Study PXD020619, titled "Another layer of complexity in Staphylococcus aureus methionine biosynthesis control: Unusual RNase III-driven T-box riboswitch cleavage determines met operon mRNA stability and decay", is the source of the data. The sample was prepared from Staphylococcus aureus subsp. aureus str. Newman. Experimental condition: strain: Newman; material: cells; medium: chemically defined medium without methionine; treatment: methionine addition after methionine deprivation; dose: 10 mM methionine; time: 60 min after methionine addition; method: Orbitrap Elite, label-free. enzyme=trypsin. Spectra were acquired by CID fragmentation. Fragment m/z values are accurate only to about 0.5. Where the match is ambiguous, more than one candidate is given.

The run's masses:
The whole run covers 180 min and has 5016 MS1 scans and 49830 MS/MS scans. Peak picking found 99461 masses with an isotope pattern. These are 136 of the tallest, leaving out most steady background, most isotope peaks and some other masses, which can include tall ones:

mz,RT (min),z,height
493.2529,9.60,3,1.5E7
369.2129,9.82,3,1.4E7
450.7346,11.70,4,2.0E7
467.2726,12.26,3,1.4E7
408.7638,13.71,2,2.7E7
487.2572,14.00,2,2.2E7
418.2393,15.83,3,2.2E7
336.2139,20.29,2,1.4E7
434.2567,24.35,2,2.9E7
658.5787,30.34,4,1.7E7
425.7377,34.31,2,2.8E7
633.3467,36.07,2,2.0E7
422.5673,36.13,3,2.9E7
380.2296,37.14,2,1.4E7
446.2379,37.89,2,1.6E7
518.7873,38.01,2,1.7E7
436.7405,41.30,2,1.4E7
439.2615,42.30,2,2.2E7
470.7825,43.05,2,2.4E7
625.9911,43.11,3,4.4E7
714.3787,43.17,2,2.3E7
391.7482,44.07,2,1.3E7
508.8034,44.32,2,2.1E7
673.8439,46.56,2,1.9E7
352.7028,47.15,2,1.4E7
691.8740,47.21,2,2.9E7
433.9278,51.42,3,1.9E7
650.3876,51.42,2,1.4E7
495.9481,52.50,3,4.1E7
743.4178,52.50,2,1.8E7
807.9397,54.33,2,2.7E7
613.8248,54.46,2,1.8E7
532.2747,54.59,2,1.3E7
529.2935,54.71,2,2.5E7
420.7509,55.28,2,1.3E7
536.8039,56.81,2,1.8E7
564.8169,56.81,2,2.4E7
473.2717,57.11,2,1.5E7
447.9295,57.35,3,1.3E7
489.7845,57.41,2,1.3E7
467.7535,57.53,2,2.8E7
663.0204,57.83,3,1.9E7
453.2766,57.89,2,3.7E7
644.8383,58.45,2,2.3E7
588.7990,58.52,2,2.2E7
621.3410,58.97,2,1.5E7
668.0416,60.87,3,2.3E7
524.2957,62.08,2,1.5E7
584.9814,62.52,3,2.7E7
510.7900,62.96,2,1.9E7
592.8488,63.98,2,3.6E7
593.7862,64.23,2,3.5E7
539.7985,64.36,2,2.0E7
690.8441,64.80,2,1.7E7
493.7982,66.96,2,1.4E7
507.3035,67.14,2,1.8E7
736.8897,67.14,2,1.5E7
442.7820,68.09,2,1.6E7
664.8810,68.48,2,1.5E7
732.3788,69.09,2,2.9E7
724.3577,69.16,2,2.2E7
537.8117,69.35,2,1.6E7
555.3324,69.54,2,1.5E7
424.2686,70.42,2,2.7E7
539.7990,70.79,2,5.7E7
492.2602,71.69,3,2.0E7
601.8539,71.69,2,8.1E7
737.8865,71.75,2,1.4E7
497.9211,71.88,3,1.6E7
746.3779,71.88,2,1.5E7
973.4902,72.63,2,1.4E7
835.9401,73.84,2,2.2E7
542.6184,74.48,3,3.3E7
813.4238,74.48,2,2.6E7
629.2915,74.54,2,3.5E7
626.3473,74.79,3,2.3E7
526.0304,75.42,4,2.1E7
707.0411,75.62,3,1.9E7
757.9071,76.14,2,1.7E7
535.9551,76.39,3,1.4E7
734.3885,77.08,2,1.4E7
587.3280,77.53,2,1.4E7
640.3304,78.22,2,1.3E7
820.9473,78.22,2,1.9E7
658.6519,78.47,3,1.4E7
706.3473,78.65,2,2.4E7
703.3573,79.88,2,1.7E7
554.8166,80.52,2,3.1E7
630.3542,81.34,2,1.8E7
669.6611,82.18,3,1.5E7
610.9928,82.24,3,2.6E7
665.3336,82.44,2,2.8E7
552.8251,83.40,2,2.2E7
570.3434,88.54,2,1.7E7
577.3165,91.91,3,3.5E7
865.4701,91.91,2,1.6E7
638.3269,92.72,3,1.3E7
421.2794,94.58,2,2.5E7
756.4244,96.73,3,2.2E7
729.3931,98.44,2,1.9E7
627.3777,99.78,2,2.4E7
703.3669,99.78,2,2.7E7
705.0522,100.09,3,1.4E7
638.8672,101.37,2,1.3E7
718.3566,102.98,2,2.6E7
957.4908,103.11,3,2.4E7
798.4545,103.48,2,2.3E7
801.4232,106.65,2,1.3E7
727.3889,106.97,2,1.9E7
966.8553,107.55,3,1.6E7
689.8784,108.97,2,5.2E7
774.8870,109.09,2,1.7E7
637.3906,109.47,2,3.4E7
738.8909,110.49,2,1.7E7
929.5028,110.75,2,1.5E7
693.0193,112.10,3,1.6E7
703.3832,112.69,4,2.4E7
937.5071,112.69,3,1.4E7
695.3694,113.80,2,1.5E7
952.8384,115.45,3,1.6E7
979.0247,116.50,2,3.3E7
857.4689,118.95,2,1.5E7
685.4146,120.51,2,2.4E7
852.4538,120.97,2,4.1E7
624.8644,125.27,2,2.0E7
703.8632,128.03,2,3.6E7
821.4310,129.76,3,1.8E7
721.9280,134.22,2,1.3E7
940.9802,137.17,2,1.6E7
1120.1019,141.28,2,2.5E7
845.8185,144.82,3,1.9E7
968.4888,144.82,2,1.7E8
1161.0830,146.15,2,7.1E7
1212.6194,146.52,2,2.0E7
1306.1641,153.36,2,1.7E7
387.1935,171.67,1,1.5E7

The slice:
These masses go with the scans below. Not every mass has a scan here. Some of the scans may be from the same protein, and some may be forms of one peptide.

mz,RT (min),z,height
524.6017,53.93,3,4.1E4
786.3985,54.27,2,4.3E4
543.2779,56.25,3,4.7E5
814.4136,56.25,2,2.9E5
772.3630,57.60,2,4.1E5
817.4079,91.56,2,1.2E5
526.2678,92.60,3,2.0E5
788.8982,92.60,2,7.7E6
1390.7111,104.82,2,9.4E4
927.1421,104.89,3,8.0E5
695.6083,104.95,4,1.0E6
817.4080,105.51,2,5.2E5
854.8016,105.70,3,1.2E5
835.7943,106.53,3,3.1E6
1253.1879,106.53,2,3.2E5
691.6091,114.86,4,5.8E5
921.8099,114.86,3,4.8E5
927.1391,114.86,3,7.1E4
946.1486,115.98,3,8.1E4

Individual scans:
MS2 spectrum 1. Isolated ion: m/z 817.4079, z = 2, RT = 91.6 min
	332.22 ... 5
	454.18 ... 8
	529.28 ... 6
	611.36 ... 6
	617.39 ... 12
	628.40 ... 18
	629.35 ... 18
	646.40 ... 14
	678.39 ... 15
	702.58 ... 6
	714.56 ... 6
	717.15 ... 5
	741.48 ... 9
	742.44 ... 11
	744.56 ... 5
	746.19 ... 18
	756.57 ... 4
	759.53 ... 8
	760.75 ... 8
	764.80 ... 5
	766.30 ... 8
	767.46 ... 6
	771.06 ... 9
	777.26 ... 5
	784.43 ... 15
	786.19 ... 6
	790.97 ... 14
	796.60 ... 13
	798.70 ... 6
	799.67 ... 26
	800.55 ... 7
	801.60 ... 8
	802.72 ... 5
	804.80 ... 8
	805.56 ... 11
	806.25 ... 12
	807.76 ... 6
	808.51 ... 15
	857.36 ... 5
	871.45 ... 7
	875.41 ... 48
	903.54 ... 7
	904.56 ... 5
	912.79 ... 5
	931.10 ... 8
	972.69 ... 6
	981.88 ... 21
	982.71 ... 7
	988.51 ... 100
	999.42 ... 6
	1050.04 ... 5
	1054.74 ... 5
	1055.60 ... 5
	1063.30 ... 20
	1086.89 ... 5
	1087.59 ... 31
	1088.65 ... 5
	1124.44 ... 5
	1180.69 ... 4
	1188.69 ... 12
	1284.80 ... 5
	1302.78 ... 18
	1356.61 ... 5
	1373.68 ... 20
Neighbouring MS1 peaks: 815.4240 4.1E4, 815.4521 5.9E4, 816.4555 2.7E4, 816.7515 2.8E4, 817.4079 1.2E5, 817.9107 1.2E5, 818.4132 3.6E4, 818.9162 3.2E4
Peak identities: no assignments
Matches: unidentified

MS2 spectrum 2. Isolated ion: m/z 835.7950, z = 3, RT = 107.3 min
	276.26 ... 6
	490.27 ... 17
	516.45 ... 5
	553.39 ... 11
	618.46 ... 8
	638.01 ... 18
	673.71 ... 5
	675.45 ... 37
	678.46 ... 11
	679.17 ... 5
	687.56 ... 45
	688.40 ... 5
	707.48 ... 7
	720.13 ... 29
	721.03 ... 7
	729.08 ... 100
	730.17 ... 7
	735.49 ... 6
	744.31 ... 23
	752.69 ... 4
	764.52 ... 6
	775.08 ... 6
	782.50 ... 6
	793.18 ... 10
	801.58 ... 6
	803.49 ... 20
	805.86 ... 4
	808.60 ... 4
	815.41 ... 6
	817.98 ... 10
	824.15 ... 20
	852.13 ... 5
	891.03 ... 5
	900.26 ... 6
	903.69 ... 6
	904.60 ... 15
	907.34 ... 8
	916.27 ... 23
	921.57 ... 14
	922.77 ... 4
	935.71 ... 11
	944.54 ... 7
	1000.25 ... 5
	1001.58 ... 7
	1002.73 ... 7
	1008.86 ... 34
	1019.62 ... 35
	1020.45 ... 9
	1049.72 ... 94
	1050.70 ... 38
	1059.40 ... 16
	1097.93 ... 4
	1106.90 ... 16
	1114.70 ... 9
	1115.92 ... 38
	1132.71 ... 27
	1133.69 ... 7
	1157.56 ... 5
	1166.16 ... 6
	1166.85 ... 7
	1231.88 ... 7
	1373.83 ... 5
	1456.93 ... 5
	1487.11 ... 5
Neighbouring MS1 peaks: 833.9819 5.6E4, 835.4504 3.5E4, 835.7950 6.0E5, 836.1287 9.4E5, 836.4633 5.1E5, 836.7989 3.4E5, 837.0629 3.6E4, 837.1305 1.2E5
Peak identities: y2 276.26; y4 490.27; y5 618.46; y6 675.45; y7 803.49; y8 904.60; y9 1019.62; y10 1132.71; y11 1231.88; y13 1456.93; y13++ 729.08; y14++ 793.18; y16++ 900.26; b6 707.48; b7 808.60; b8 921.57; b9 1049.72; b11++ 638.01; b12 1373.83; b12++ 687.56; b13++ 744.31; b14++ 801.58; b15++ 852.13; b16++ 916.27; b17++ 944.54; b18++ 1008.86; b19++ 1059.40; b20++ 1115.92; b21++ 1166.16; y9-H2O 1001.58; y10-H2O 1114.70; y13-H2O++ 720.13; y16-H2O++ 891.03; b8-H2O 903.69; b16-H2O++ 907.34; b17-H2O++ 935.71; b20-H2O++ 1106.90; b8 isotope 922.77; y9 isotope 1020.45; b9 isotope 1050.70; y10 isotope 1133.69
Matches:
1) TIELHITLQPQVLDTQGQTLTR (very high)
Protein: Phosphoribosylformylglycinamidine synthase subunit PurS (purS, A0A0H3JUS1)

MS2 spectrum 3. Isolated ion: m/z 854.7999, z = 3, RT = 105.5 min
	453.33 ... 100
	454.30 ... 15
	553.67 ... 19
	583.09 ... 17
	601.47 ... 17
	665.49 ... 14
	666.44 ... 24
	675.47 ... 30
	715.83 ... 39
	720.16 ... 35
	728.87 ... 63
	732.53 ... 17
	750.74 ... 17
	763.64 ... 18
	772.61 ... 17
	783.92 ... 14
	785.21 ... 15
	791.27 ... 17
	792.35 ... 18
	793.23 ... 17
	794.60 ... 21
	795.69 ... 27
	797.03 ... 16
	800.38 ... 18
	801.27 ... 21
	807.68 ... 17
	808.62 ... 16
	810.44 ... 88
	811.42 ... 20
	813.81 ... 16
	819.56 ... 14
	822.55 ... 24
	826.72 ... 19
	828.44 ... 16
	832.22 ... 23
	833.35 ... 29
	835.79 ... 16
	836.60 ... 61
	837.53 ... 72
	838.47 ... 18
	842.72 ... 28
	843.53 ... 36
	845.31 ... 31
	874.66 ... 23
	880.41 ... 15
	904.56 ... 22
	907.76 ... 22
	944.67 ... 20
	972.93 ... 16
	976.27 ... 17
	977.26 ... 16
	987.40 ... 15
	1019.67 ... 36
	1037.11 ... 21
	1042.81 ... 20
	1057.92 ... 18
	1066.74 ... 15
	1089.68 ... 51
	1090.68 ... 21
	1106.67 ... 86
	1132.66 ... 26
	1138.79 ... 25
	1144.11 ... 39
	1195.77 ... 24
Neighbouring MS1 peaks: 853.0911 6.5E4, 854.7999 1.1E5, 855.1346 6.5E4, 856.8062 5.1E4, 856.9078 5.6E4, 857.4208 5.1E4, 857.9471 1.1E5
Peak identities: y6 675.47; y8 904.56; y9 1019.67; y10 1132.66; y13++ 728.87; b9 1106.67; b11++ 666.44; b12++ 715.83; b13++ 772.61; b16++ 944.67; b18++ 1037.11; b20++ 1144.11; b9-NH3 1089.68; b13-H2O++ 763.64; b9-NH3 isotope 1090.68
Matches:
1) [Carbamidomethyl]-TIELHITLQPQVLDTQGQTLTR (very low)
2) TIELH[Carbamidomethyl]ITLQPQVLDTQGQTLTR (very low)
Protein: Phosphoribosylformylglycinamidine synthase subunit PurS (purS, A0A0H3JUS1), if the peptide is right

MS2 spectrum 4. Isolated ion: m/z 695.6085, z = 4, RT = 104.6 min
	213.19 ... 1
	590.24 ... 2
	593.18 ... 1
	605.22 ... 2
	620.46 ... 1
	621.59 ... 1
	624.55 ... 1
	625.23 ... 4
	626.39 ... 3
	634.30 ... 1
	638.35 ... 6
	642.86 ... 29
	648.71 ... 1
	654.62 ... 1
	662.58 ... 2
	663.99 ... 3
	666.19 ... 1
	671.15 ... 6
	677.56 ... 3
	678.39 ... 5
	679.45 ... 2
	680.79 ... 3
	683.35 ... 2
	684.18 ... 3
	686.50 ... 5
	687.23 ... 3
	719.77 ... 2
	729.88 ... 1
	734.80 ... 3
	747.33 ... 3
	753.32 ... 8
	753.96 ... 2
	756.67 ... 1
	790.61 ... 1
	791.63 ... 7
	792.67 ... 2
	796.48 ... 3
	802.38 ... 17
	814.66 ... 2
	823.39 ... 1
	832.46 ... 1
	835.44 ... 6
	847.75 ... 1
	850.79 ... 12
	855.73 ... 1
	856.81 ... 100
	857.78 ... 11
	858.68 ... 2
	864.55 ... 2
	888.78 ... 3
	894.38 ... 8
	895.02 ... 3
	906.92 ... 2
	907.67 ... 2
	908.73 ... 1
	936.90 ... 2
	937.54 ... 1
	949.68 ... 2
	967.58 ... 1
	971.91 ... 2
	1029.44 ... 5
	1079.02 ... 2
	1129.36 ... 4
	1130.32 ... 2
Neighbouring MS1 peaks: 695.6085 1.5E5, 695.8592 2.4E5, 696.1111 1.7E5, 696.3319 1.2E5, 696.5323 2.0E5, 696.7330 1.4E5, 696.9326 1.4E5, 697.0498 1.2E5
Peak identities: y6 678.39; y7 791.63; y18+++ 686.50; y20++ 1129.36; y21+++ 802.38; y22+++ 856.81; y22-H2O+++ or y22-NH3+++ 850.79; y6 isotope 679.45; y7 isotope 792.67
Matches:
1) VLYM[Oxidation]TVDEVSDEKVHNIITTLSEK (very high)
Protein: Phosphoribosylformylglycinamidine synthase subunit PurS (purS, A0A0H3JUS1)

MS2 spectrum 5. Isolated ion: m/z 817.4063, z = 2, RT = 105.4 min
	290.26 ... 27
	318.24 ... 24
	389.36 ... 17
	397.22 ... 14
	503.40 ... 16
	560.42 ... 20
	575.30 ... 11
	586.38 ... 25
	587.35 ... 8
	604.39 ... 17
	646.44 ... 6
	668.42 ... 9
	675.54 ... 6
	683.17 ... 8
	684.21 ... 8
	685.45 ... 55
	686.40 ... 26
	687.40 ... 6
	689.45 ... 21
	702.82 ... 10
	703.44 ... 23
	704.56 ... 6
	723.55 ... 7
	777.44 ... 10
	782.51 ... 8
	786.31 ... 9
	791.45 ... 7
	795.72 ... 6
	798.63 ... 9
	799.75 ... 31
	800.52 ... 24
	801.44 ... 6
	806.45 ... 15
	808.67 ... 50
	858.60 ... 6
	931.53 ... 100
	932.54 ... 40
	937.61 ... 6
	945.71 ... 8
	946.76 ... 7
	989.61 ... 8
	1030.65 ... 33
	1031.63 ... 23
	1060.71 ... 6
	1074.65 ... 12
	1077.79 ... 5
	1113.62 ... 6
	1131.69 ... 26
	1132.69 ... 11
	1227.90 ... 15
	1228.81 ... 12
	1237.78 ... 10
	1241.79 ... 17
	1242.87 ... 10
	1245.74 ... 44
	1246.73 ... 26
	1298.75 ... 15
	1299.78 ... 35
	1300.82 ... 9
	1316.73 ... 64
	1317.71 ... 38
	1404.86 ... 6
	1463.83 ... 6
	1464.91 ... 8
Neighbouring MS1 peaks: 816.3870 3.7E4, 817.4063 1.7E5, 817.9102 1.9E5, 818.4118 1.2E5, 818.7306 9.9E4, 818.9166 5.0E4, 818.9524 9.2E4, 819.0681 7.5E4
Peak identities: y3 397.22; y4 560.42; y5 689.45; y7 931.53; y8 1030.65; y9 1131.69; y10 1245.74; y11 1316.73; y12 1463.83; b2 318.24; b3 389.36; b4 503.40; b5 604.39; b6 703.44; b8 945.71; b9 1074.65; b10 1237.78; y9-H2O 1113.62; y11-H2O 1298.75; y11-NH3 1299.78; y12-H2O++ 723.55; b5-H2O 586.38; b6-H2O 685.45; b7-H2O 798.63; a2 290.26; a6 675.54; parent-H2O++ 808.67; b6-H2O isotope 686.40; b6 isotope 704.56; y7 isotope 932.54; y8 isotope 1031.63; y9 isotope 1132.69; y10 isotope 1246.73; y11-NH3 isotope 1300.82; y11 isotope 1317.71
Matches:
1) [Carbamidomethyl]-LFANTVIEEYSYK (high)
Protein: Phosphoribosylformylglycinamidine synthase subunit PurS (purS, A0A0H3JUS1)

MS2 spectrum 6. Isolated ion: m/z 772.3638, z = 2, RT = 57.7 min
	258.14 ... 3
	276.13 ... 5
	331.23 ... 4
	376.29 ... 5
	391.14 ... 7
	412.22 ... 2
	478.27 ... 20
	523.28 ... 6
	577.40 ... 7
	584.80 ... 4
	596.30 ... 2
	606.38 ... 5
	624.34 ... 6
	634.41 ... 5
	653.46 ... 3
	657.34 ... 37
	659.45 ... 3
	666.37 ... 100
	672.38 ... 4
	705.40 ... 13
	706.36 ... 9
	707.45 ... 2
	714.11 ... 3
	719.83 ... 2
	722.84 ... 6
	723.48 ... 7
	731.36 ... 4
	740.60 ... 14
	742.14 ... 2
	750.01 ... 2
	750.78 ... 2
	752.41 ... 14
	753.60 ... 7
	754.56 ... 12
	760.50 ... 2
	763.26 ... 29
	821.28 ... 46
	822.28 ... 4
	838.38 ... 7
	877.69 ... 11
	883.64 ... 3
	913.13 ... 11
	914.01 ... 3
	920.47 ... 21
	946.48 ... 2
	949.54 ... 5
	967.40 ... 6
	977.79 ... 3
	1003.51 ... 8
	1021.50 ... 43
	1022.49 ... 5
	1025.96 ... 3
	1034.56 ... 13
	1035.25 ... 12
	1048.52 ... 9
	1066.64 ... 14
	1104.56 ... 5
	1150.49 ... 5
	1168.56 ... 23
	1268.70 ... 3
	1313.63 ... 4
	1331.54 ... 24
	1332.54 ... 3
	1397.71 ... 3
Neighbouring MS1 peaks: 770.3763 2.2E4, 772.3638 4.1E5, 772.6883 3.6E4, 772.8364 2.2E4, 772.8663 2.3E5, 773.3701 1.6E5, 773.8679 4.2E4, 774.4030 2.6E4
Peak identities: y2 276.13; y3 391.14; y4 478.27; y5 577.40; y7 821.28; y8 920.47; y9 1021.50; y10 1168.56; y10++ 584.80; y11 1331.54; y11++ 666.37; y12++ 722.84; b3 376.29; b4 523.28; b5 624.34; b6 723.48; b7 838.38; b8 967.40; b9 1066.64; b11 1268.70; b12 1397.71; y2-H2O 258.14; y9-H2O 1003.51; y10-H2O 1150.49; y11-H2O 1313.63; y11-H2O++ 657.34; b5-H2O 606.38; b6-H2O 705.40; b8-H2O 949.54; b9-H2O 1048.52; a5 596.30; parent-H2O++ 763.26; y7 isotope 822.28; y9 isotope 1022.49; y11 isotope 1332.54
Matches:
1) VLYM[Oxidation]TVDEVSDEK (very high)
Protein: Phosphoribosylformylglycinamidine synthase subunit PurS (purS, A0A0H3JUS1)

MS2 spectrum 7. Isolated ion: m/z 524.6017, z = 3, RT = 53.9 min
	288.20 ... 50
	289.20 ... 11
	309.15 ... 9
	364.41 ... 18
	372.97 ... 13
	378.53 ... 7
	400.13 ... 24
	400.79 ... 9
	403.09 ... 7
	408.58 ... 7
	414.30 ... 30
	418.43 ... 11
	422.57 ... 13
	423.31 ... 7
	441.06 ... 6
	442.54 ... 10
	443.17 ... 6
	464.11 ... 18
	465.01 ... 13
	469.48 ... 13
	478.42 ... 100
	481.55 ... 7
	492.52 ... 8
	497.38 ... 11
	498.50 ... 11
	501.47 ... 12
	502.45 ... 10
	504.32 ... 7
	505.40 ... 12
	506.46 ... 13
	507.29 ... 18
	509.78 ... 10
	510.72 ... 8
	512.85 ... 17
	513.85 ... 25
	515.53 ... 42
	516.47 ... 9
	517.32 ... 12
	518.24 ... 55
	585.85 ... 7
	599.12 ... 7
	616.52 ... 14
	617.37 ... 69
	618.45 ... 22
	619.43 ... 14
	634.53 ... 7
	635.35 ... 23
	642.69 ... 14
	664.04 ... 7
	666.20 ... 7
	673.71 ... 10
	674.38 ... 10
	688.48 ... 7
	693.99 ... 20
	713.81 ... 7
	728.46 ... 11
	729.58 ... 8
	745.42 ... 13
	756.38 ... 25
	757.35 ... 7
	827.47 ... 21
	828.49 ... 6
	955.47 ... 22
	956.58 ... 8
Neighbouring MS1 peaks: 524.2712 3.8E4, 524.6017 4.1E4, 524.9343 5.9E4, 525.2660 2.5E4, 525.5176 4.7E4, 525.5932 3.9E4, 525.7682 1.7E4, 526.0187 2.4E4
Peak identities: y2 288.20; y4 518.24; y5 617.37; y5++ 309.15; y6 745.42; y7++ 408.58; b4 423.31; b7 756.38; b8 827.47; b8++ 414.30; b9 955.47; b9++ 478.42; y5 isotope 618.45; b7 isotope 757.35; b8 isotope 828.49; b9 isotope 956.58
Matches:
1) AVHDLGYAQVN[Deamidated]DIR (very high)
Protein: Phosphoribosylformylglycinamidine synthase subunit PurS (purS, A0A0H3JUS1)

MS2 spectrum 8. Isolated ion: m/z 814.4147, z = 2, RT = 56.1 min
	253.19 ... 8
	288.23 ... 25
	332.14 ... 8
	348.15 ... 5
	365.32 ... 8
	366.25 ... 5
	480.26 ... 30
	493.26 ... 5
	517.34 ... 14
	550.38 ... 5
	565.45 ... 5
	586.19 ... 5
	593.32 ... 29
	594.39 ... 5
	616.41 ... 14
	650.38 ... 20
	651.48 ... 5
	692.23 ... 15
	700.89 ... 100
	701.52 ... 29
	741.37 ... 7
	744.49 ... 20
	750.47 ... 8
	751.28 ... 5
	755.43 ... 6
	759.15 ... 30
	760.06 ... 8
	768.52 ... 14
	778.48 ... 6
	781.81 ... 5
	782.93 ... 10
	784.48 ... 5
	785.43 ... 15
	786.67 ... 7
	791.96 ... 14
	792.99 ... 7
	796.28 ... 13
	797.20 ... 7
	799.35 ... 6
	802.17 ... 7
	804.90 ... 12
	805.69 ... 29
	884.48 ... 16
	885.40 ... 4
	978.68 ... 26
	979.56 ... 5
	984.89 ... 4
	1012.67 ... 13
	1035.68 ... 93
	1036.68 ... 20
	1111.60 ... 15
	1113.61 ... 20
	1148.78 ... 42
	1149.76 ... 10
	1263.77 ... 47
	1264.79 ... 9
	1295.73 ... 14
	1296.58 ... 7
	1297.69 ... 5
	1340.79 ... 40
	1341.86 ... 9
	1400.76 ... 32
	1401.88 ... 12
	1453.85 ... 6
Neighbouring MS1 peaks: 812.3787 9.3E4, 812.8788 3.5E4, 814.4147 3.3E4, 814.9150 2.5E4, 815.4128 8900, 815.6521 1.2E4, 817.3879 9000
Peak identities: y2 288.23; y4 517.34; y5 616.41; y6 744.49; y8 978.68; y9 1035.68; y10 1148.78; y11 1263.77; y12 1400.76; y12++ 700.89; y13++ 750.47; b3 365.32; b4 480.26; b5 593.32; b6 650.38; b8 884.48; b9 1012.67; b10 1111.60; b12 1340.79; b13 1453.85; a5 565.45; a7 785.43; parent-H2O++ 805.69; b5 isotope 594.39; b6 isotope 651.48; b8 isotope 885.40; y8 isotope 979.56; y9 isotope 1036.68; y10 isotope 1149.76; y11 isotope 1264.79; b12 isotope 1341.86; y12 isotope 1401.88
Matches:
1) [Carbamidomethyl]-AVHDLGYAQVNDIR (moderate)
Protein: Phosphoribosylformylglycinamidine synthase subunit PurS (purS, A0A0H3JUS1), if the peptide is right

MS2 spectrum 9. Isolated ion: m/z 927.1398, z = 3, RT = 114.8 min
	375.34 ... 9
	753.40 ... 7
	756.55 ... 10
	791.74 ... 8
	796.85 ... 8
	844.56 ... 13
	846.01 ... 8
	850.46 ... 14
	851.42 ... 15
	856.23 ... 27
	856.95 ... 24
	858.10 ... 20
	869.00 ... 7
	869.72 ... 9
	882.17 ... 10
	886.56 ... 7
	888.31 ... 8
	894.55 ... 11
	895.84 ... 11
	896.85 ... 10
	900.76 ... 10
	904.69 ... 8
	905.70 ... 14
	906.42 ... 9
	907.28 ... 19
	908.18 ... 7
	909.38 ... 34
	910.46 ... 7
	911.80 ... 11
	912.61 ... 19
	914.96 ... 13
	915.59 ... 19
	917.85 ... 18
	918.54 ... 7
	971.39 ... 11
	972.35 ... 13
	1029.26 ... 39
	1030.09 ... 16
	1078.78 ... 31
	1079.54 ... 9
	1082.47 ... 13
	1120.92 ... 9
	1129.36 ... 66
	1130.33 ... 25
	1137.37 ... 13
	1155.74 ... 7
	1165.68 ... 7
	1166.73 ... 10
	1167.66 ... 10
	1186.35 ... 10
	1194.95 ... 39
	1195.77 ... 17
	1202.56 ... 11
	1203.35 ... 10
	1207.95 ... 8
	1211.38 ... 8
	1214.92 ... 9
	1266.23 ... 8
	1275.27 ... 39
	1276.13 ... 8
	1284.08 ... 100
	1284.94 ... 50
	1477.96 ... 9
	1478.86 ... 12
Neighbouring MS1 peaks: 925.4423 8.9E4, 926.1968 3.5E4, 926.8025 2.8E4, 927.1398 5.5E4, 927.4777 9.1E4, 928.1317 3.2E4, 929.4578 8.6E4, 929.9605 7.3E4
Peak identities: y8 904.69; y10 1155.74; y13++ 756.55; y16++ 907.28; y17++ 971.39; y18++ 1029.26; y19++ 1078.78; y20++ 1129.36; y20+++ 753.40; y21++ 1202.56; y22++ 1284.08; y8-H2O 886.56; y22-H2O++ 1275.27
Matches:
1) VLYM[Oxidation]TVDEVSDEKVHNIITTLSEK (very high)
Protein: Phosphoribosylformylglycinamidine synthase subunit PurS (purS, A0A0H3JUS1)

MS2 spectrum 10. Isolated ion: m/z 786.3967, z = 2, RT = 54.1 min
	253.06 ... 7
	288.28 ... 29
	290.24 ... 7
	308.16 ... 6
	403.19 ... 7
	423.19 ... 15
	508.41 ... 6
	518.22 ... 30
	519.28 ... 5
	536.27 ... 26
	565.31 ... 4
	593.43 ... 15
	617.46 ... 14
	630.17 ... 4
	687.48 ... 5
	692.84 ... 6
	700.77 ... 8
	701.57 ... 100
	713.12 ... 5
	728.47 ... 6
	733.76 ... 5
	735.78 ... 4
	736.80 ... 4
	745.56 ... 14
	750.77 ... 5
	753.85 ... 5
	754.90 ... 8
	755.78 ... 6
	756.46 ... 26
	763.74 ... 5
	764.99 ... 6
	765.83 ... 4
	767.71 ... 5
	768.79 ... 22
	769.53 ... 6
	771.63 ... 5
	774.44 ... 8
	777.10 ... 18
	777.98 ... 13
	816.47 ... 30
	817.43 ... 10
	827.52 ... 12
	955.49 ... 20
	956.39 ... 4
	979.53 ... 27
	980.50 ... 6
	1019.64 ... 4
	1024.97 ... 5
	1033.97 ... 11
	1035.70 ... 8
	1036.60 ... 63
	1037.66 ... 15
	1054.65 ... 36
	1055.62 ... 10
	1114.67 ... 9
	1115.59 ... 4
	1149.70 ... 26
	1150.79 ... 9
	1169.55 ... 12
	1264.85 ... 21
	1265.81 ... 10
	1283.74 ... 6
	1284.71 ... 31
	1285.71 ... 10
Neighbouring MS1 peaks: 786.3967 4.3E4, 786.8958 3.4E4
Same neutral mass as scan 7, at another charge and at about the same time. Recurring here: that scan's b4, b7, b8, b9, y2, y5 and y6.
Peak identities: y2 288.28; y3 403.19; y5 617.46; y6 745.56; y7 816.47; y8 979.53; y9 1036.60; y10 1149.70; y11 1264.85; y12++ 701.57; b3 308.16; b4 423.19; b5 536.27; b6 593.43; b7 756.46; b8 827.52; b9 955.49; b10 1054.65; b11 1169.55; b12 1284.71; y9-NH3 1019.64; b3-H2O 290.24; a5 508.41; a6 565.31; y4 or b5-H2O 518.22; y7 isotope 817.43; b9 isotope 956.39; y8 isotope 980.50; y9 isotope 1037.66; b10 isotope 1055.62; y10 isotope 1150.79; y11 isotope 1265.81; b12 isotope 1285.71
Matches:
1) AVHDLGYAQVN[Deamidated]DIR (high)
Protein: Phosphoribosylformylglycinamidine synthase subunit PurS (purS, A0A0H3JUS1)

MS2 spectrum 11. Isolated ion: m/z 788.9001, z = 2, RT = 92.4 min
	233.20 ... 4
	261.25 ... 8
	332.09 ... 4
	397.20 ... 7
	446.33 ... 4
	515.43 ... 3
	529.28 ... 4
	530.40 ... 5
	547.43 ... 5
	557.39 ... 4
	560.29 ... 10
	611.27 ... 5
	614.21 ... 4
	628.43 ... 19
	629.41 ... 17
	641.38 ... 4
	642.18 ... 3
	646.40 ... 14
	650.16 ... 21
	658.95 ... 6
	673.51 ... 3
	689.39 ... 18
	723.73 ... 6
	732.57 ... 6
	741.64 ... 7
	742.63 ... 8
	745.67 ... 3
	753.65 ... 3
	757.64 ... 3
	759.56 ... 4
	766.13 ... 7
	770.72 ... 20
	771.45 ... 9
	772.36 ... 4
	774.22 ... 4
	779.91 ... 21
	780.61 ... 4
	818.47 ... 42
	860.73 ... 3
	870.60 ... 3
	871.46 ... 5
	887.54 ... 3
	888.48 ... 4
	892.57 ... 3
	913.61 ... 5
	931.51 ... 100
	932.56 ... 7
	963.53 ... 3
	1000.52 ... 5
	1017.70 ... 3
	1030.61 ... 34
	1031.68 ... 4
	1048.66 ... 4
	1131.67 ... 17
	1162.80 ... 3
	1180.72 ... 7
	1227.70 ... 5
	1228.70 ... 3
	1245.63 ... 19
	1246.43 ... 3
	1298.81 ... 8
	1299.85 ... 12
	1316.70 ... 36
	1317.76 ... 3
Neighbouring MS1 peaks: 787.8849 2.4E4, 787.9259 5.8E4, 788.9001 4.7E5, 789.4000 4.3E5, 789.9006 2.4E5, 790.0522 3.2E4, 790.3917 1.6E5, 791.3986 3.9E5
Against scan 5, this peptide measures about 57.01 Da lighter. Recurring here: scan 5's y3, y4, y5, y7, y8, y9, y10 and y11. Shifted by that mass: that scan's b2 to 261.25, b4 to 446.33, b5 to 547.43, b6 to 646.40, b8 to 888.48.
Peak identities: y3 397.20; y4 560.29; y5 689.39; y6 818.47; y7 931.51; y8 1030.61; y9 1131.67; y10 1245.63; y11 1316.70; y11++ 658.95; y12++ 732.57; b2 261.25; b4 446.33; b5 547.43; b6 646.40; b7 759.56; b8 888.48; b9 1017.70; b10 1180.72; y10-H2O 1227.70; y11-H2O++ 650.16; b5-H2O 529.28; b5-NH3 530.40; b6-H2O 628.43; b7-H2O 741.64; b8-H2O 870.60; b8-NH3 871.46; b9-NH3 1000.52; a2 233.20; parent-H2O++ 779.91; y7 isotope 932.56; y8 isotope 1031.68; y10 isotope 1246.43; y11 isotope 1317.76
Matches:
1) LFANTVIEEYSYK (very high)
Protein: Phosphoribosylformylglycinamidine synthase subunit PurS (purS, A0A0H3JUS1)

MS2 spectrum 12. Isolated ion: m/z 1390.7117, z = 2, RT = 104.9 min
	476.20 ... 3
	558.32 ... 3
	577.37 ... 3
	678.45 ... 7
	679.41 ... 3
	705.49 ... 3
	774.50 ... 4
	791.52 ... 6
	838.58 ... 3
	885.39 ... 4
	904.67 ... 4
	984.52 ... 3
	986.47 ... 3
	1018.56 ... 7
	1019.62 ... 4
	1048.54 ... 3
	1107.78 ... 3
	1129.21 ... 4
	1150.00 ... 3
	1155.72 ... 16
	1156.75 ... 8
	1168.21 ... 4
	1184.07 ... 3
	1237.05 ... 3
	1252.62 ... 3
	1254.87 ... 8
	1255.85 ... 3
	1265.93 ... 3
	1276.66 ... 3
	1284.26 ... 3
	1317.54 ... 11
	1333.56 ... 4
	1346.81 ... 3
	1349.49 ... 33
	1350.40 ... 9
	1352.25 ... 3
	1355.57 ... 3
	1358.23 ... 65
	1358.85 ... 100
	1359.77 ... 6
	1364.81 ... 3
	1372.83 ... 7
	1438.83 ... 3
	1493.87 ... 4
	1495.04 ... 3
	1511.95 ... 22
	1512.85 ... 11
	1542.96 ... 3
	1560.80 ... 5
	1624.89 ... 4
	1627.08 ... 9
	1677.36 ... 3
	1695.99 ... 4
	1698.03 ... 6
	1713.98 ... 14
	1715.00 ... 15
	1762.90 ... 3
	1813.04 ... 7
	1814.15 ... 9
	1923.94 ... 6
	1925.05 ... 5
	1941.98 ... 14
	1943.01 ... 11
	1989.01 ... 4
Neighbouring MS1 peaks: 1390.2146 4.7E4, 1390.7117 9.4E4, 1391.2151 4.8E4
Peak identities: y4 476.20; y5 577.37; y6 678.45; y7 791.52; y8 904.67; y9 1018.56; y10 1155.72; y11 1254.87; y13 1511.95; y14 1627.08; y15 1713.98; y16 1813.04; y17 1941.98; y20++ 1129.21; y22++ 1284.26; b7 838.58; b14 1624.89; b17 1989.01; b23++ 1317.54; y7-NH3 774.50; y12-H2O 1364.81; y13-H2O 1493.87; y15-H2O 1695.99; b6-H2O 705.49; b9-H2O 1048.54; y6 isotope 679.41; y9 isotope 1019.62; y10 isotope 1156.75; y11 isotope 1255.85; y13-H2O isotope 1495.04; y13 isotope 1512.85; y15 isotope 1715.00; y16 isotope 1814.15; y17 isotope 1943.01
Matches:
1) VLYM[Oxidation]TVDEVSDEKVHNIITTLSEK selected as M+1 (very high)
Protein: Phosphoribosylformylglycinamidine synthase subunit PurS (purS, A0A0H3JUS1)

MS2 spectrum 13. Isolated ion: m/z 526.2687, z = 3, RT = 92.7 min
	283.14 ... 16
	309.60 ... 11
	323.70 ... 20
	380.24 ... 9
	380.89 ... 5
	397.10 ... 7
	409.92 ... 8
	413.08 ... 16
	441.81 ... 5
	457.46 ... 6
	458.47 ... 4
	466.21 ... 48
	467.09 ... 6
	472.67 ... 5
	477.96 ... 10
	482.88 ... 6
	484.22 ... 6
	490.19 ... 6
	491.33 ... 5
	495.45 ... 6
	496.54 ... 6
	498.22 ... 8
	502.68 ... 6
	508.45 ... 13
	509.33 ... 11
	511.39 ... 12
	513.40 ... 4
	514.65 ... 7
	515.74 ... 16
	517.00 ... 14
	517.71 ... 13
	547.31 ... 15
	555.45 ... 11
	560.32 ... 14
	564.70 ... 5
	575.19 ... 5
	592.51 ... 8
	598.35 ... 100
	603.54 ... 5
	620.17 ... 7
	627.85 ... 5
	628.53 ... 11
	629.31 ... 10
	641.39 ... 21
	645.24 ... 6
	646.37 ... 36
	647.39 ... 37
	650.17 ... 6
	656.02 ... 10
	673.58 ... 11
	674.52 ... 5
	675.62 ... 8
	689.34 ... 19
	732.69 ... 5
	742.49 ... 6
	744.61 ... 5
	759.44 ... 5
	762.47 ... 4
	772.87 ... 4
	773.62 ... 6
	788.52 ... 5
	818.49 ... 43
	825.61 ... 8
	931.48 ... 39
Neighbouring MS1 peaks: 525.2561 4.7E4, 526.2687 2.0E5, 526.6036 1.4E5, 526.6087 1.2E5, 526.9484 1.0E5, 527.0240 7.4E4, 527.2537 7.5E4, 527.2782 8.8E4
Same neutral mass as scan 11, in a different charge state and at about the same time. Shared peaks include that scan's b5, b6, b7, y4, y5, y6 and y7.
Peak identities: y4 560.32; y5 689.34; y6 818.49; y6++ 409.92; y7 931.48; y7++ 466.21; y8++ 515.74; b5 547.31; b6 646.37; b6++ 323.70; b7 759.44; b7-NH3 742.49; b7++ or y3-NH3 380.24
Matches:
1) LFANTVIEEYSYK (very high)
Protein: Phosphoribosylformylglycinamidine synthase subunit PurS (purS, A0A0H3JUS1)

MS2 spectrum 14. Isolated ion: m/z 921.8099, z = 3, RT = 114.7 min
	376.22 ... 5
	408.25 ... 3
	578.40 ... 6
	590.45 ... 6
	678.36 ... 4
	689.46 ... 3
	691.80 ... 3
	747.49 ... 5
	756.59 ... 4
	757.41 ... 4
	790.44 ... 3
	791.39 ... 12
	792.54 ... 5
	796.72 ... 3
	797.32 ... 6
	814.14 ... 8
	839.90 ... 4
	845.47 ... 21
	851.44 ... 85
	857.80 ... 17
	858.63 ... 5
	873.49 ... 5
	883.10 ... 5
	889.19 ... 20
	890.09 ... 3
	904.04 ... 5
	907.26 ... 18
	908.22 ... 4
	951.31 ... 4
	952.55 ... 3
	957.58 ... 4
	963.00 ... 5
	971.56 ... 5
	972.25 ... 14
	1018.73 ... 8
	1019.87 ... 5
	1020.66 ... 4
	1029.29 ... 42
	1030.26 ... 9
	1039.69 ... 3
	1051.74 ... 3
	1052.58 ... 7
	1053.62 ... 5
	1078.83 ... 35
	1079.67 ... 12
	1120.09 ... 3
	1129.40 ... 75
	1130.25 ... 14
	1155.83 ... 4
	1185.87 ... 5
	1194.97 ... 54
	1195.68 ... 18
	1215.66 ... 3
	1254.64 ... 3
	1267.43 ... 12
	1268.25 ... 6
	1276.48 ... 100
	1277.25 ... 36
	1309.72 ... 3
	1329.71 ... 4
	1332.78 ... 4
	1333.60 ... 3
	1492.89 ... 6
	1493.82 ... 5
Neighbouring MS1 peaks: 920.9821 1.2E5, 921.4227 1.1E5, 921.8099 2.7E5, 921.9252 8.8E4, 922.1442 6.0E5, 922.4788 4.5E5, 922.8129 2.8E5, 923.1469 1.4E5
Compared with scan 9, this peptide measures about 15.99 Da lighter. Recurring here: scan 9's y10, y13++, y16++, y17++, y18++, y19++ and y20++. Shifted by that mass, divided by the ion's charge: scan 9's y21++ to 1194.97, y22++ to 1276.48.
Peak identities: y6 678.36; y7 791.39; y9 1018.73; y10 1155.83; y10++ 578.40; y11 1254.64; y13++ 756.59; y14++ 814.14; y15++ 857.80; y16++ 907.26; y17++ 971.56; y18++ 1029.29; y19++ 1078.83; y20++ 1129.40; y21++ 1194.97; y22++ 1276.48; y22+++ 851.44; y23++ 1332.78; y23+++ 889.19; b3 376.22; b8 951.31; b6-H2O 689.46; y22-H2O+++ or y22-NH3+++ 845.47; y22-H2O++ or y22-NH3++ 1267.43; y7 isotope 792.54; y9 isotope 1019.87
Matches:
1) VLYMTVDEVSDEKVHNIITTLSEK (very high)
Protein: Phosphoribosylformylglycinamidine synthase subunit PurS (purS, A0A0H3JUS1)

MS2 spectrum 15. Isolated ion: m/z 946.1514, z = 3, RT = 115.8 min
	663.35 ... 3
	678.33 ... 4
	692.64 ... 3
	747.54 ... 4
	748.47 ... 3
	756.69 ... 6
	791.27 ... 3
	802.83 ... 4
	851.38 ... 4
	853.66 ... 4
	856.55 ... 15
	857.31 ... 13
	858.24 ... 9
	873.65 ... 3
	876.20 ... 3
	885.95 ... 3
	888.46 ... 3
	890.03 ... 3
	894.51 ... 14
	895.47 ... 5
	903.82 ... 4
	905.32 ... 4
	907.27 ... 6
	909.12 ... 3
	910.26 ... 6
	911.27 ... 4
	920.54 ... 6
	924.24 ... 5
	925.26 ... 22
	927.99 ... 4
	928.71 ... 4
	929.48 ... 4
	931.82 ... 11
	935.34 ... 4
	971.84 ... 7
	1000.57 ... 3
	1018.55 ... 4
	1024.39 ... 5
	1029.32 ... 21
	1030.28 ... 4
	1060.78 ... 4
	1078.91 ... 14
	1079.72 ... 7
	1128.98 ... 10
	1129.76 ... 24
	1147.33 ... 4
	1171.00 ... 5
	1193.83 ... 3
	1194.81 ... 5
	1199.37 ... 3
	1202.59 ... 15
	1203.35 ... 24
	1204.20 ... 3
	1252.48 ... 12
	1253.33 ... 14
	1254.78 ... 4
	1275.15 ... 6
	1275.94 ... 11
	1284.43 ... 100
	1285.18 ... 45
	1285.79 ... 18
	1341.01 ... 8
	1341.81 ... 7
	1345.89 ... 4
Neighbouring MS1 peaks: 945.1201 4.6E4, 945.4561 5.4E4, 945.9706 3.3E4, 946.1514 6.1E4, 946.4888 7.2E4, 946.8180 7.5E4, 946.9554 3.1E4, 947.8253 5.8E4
Against scan 4, this peptide measures about 57.03 Da heavier. Shared peaks include scan 4's y6, y20++ and y22+++.
Peak identities: y6 678.33; y9 1018.55; y11 1254.78; y18++ 1029.32; y19++ 1078.91; y20++ 1128.98; y21++ 1202.59; y22++ 1284.43; y22+++ 856.55; y23+++ 894.51; b8 1024.39; y9-H2O 1000.57
Matches:
1) [Carbamidomethyl]-VLYM[Oxidation]TVDEVSDEKVHNIITTLSEK (high)
Protein: Phosphoribosylformylglycinamidine synthase subunit PurS (purS, A0A0H3JUS1)

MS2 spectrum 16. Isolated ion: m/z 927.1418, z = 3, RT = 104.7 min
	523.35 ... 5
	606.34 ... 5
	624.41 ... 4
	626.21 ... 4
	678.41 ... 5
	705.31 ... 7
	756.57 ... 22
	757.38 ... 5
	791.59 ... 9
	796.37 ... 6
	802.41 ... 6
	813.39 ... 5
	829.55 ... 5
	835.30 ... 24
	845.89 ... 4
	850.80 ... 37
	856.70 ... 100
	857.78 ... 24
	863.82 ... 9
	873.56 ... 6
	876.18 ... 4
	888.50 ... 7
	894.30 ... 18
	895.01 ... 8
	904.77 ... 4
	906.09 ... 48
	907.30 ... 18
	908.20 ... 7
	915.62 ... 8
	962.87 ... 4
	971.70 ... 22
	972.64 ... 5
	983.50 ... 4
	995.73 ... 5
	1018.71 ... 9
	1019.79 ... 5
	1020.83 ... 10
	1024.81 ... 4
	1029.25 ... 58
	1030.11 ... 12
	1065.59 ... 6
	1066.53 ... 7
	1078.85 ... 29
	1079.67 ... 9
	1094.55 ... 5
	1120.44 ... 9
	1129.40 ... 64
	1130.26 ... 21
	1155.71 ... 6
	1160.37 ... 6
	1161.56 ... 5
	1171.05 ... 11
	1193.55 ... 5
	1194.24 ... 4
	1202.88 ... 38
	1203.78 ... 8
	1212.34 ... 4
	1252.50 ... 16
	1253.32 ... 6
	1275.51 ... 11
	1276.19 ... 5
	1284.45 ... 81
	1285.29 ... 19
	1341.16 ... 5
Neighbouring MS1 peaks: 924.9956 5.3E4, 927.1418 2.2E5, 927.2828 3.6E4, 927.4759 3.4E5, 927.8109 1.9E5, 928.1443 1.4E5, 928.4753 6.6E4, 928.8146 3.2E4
The same neutral mass as scan 4, in a different charge state and at about the same time. Shared peaks include scan 4's y6, y7, y20++ and y22+++.
Peak identities: y6 678.41; y7 791.59; y9 1018.71; y10 1155.71; y13++ 756.57; y17++ 971.70; y18++ 1029.25; y19++ 1078.85; y20++ 1129.40; y21++ 1202.88; y22++ 1284.45; y22+++ 856.70; y23+++ 894.30; b4 523.35; b5 624.41; b9 1066.53; b22++ 1252.50; b5-H2O 606.34; b6-H2O 705.31; y9 isotope 1019.79
Matches:
1) VLYM[Oxidation]TVDEVSDEKVHNIITTLSEK (very high)
Protein: Phosphoribosylformylglycinamidine synthase subunit PurS (purS, A0A0H3JUS1)

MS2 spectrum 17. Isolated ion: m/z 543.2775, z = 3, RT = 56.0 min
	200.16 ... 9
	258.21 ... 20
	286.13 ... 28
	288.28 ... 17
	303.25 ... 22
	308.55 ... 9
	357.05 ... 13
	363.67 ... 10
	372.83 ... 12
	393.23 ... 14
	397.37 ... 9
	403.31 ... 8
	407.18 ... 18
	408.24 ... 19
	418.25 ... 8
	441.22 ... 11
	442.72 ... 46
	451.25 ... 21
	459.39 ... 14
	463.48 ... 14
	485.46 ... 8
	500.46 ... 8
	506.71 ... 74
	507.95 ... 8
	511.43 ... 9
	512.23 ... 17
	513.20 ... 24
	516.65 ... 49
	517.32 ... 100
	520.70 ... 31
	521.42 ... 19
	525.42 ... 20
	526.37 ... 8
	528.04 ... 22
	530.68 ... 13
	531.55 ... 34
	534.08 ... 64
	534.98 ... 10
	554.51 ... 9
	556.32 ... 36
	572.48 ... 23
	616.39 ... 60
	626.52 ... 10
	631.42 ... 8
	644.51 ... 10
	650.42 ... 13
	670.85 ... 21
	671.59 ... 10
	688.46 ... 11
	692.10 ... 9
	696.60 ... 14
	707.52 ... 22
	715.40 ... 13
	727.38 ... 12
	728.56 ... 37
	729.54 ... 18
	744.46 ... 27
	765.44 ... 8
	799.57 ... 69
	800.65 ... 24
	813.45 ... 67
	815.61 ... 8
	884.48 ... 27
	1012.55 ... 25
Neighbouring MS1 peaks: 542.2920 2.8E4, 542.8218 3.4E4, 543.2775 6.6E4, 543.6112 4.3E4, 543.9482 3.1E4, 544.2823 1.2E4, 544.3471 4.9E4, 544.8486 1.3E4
Against scan 7, this peptide measures about 56.03 Da heavier. Shared peaks include scan 7's y2 and y7++. Moved by the same mass, divided by the ion's charge: that scan's b8++ to 442.72, b9++ to 506.71.
Peak identities: y2 288.28; y3 403.31; y4 517.32; y5 616.39; y6 744.46; y6++ 372.83; y7 815.61; y7++ 408.24; b6 650.42; b7 813.45; b7++ 407.18; b8 884.48; b8++ 442.72; b9 1012.55; b9++ 506.71; b10++ 556.32; b12++ 670.85; b13++ or y6-NH3 727.38
Matches:
1) AVH[Carbamidomethyl]DLGYAQVNDIR (low)
2) [Carbamidomethyl]-AVHDLGYAQVNDIR (very low)
3) AVHD[Carbamidomethyl]LGYAQVNDIR (very low)
Protein: Phosphoribosylformylglycinamidine synthase subunit PurS (purS, A0A0H3JUS1), if the peptide is right

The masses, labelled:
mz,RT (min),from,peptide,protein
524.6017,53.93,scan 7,AVHDLGYAQVN[Deamidated]DIR,purS
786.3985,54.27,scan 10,AVHDLGYAQVN[Deamidated]DIR,purS
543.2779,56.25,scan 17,AVH[Carbamidomethyl]DLGYAQVNDIR (uncertain),"purS, if the peptide is right"
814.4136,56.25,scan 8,[Carbamidomethyl]-AVHDLGYAQVNDIR (uncertain),"purS, if the peptide is right"
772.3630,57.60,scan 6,VLYM[Oxidation]TVDEVSDEK,purS
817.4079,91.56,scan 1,unlabelled,-
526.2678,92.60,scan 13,LFANTVIEEYSYK,purS
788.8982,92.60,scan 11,LFANTVIEEYSYK,purS
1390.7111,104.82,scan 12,VLYM[Oxidation]TVDEVSDEKVHNIITTLSEK selected as M+1,purS
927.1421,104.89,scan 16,VLYM[Oxidation]TVDEVSDEKVHNIITTLSEK,purS
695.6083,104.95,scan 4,VLYM[Oxidation]TVDEVSDEKVHNIITTLSEK,purS
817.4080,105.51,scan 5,[Carbamidomethyl]-LFANTVIEEYSYK,purS
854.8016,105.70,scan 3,[Carbamidomethyl]-TIELHITLQPQVLDTQGQTLTR (only a guess),"purS, if the peptide is right"
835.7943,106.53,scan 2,TIELHITLQPQVLDTQGQTLTR,purS
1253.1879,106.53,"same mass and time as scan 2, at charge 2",TIELHITLQPQVLDTQGQTLTR,purS
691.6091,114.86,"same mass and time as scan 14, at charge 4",VLYMTVDEVSDEKVHNIITTLSEK,purS
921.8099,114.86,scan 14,VLYMTVDEVSDEKVHNIITTLSEK,purS
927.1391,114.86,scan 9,VLYM[Oxidation]TVDEVSDEKVHNIITTLSEK,purS
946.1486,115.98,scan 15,[Carbamidomethyl]-VLYM[Oxidation]TVDEVSDEKVHNIITTLSEK,purS

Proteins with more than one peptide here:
- Scans 2, 4, 5, 6, 7, 9, 10, 11, 12, 13, 14, 15 and 16: 5 peptides of Phosphoribosylformylglycinamidine synthase subunit PurS (purS, A0A0H3JUS1). These scans cover residues 3-38 and 42-78 of its 87 residues. Scans 3, 8 and 17 may belong here too.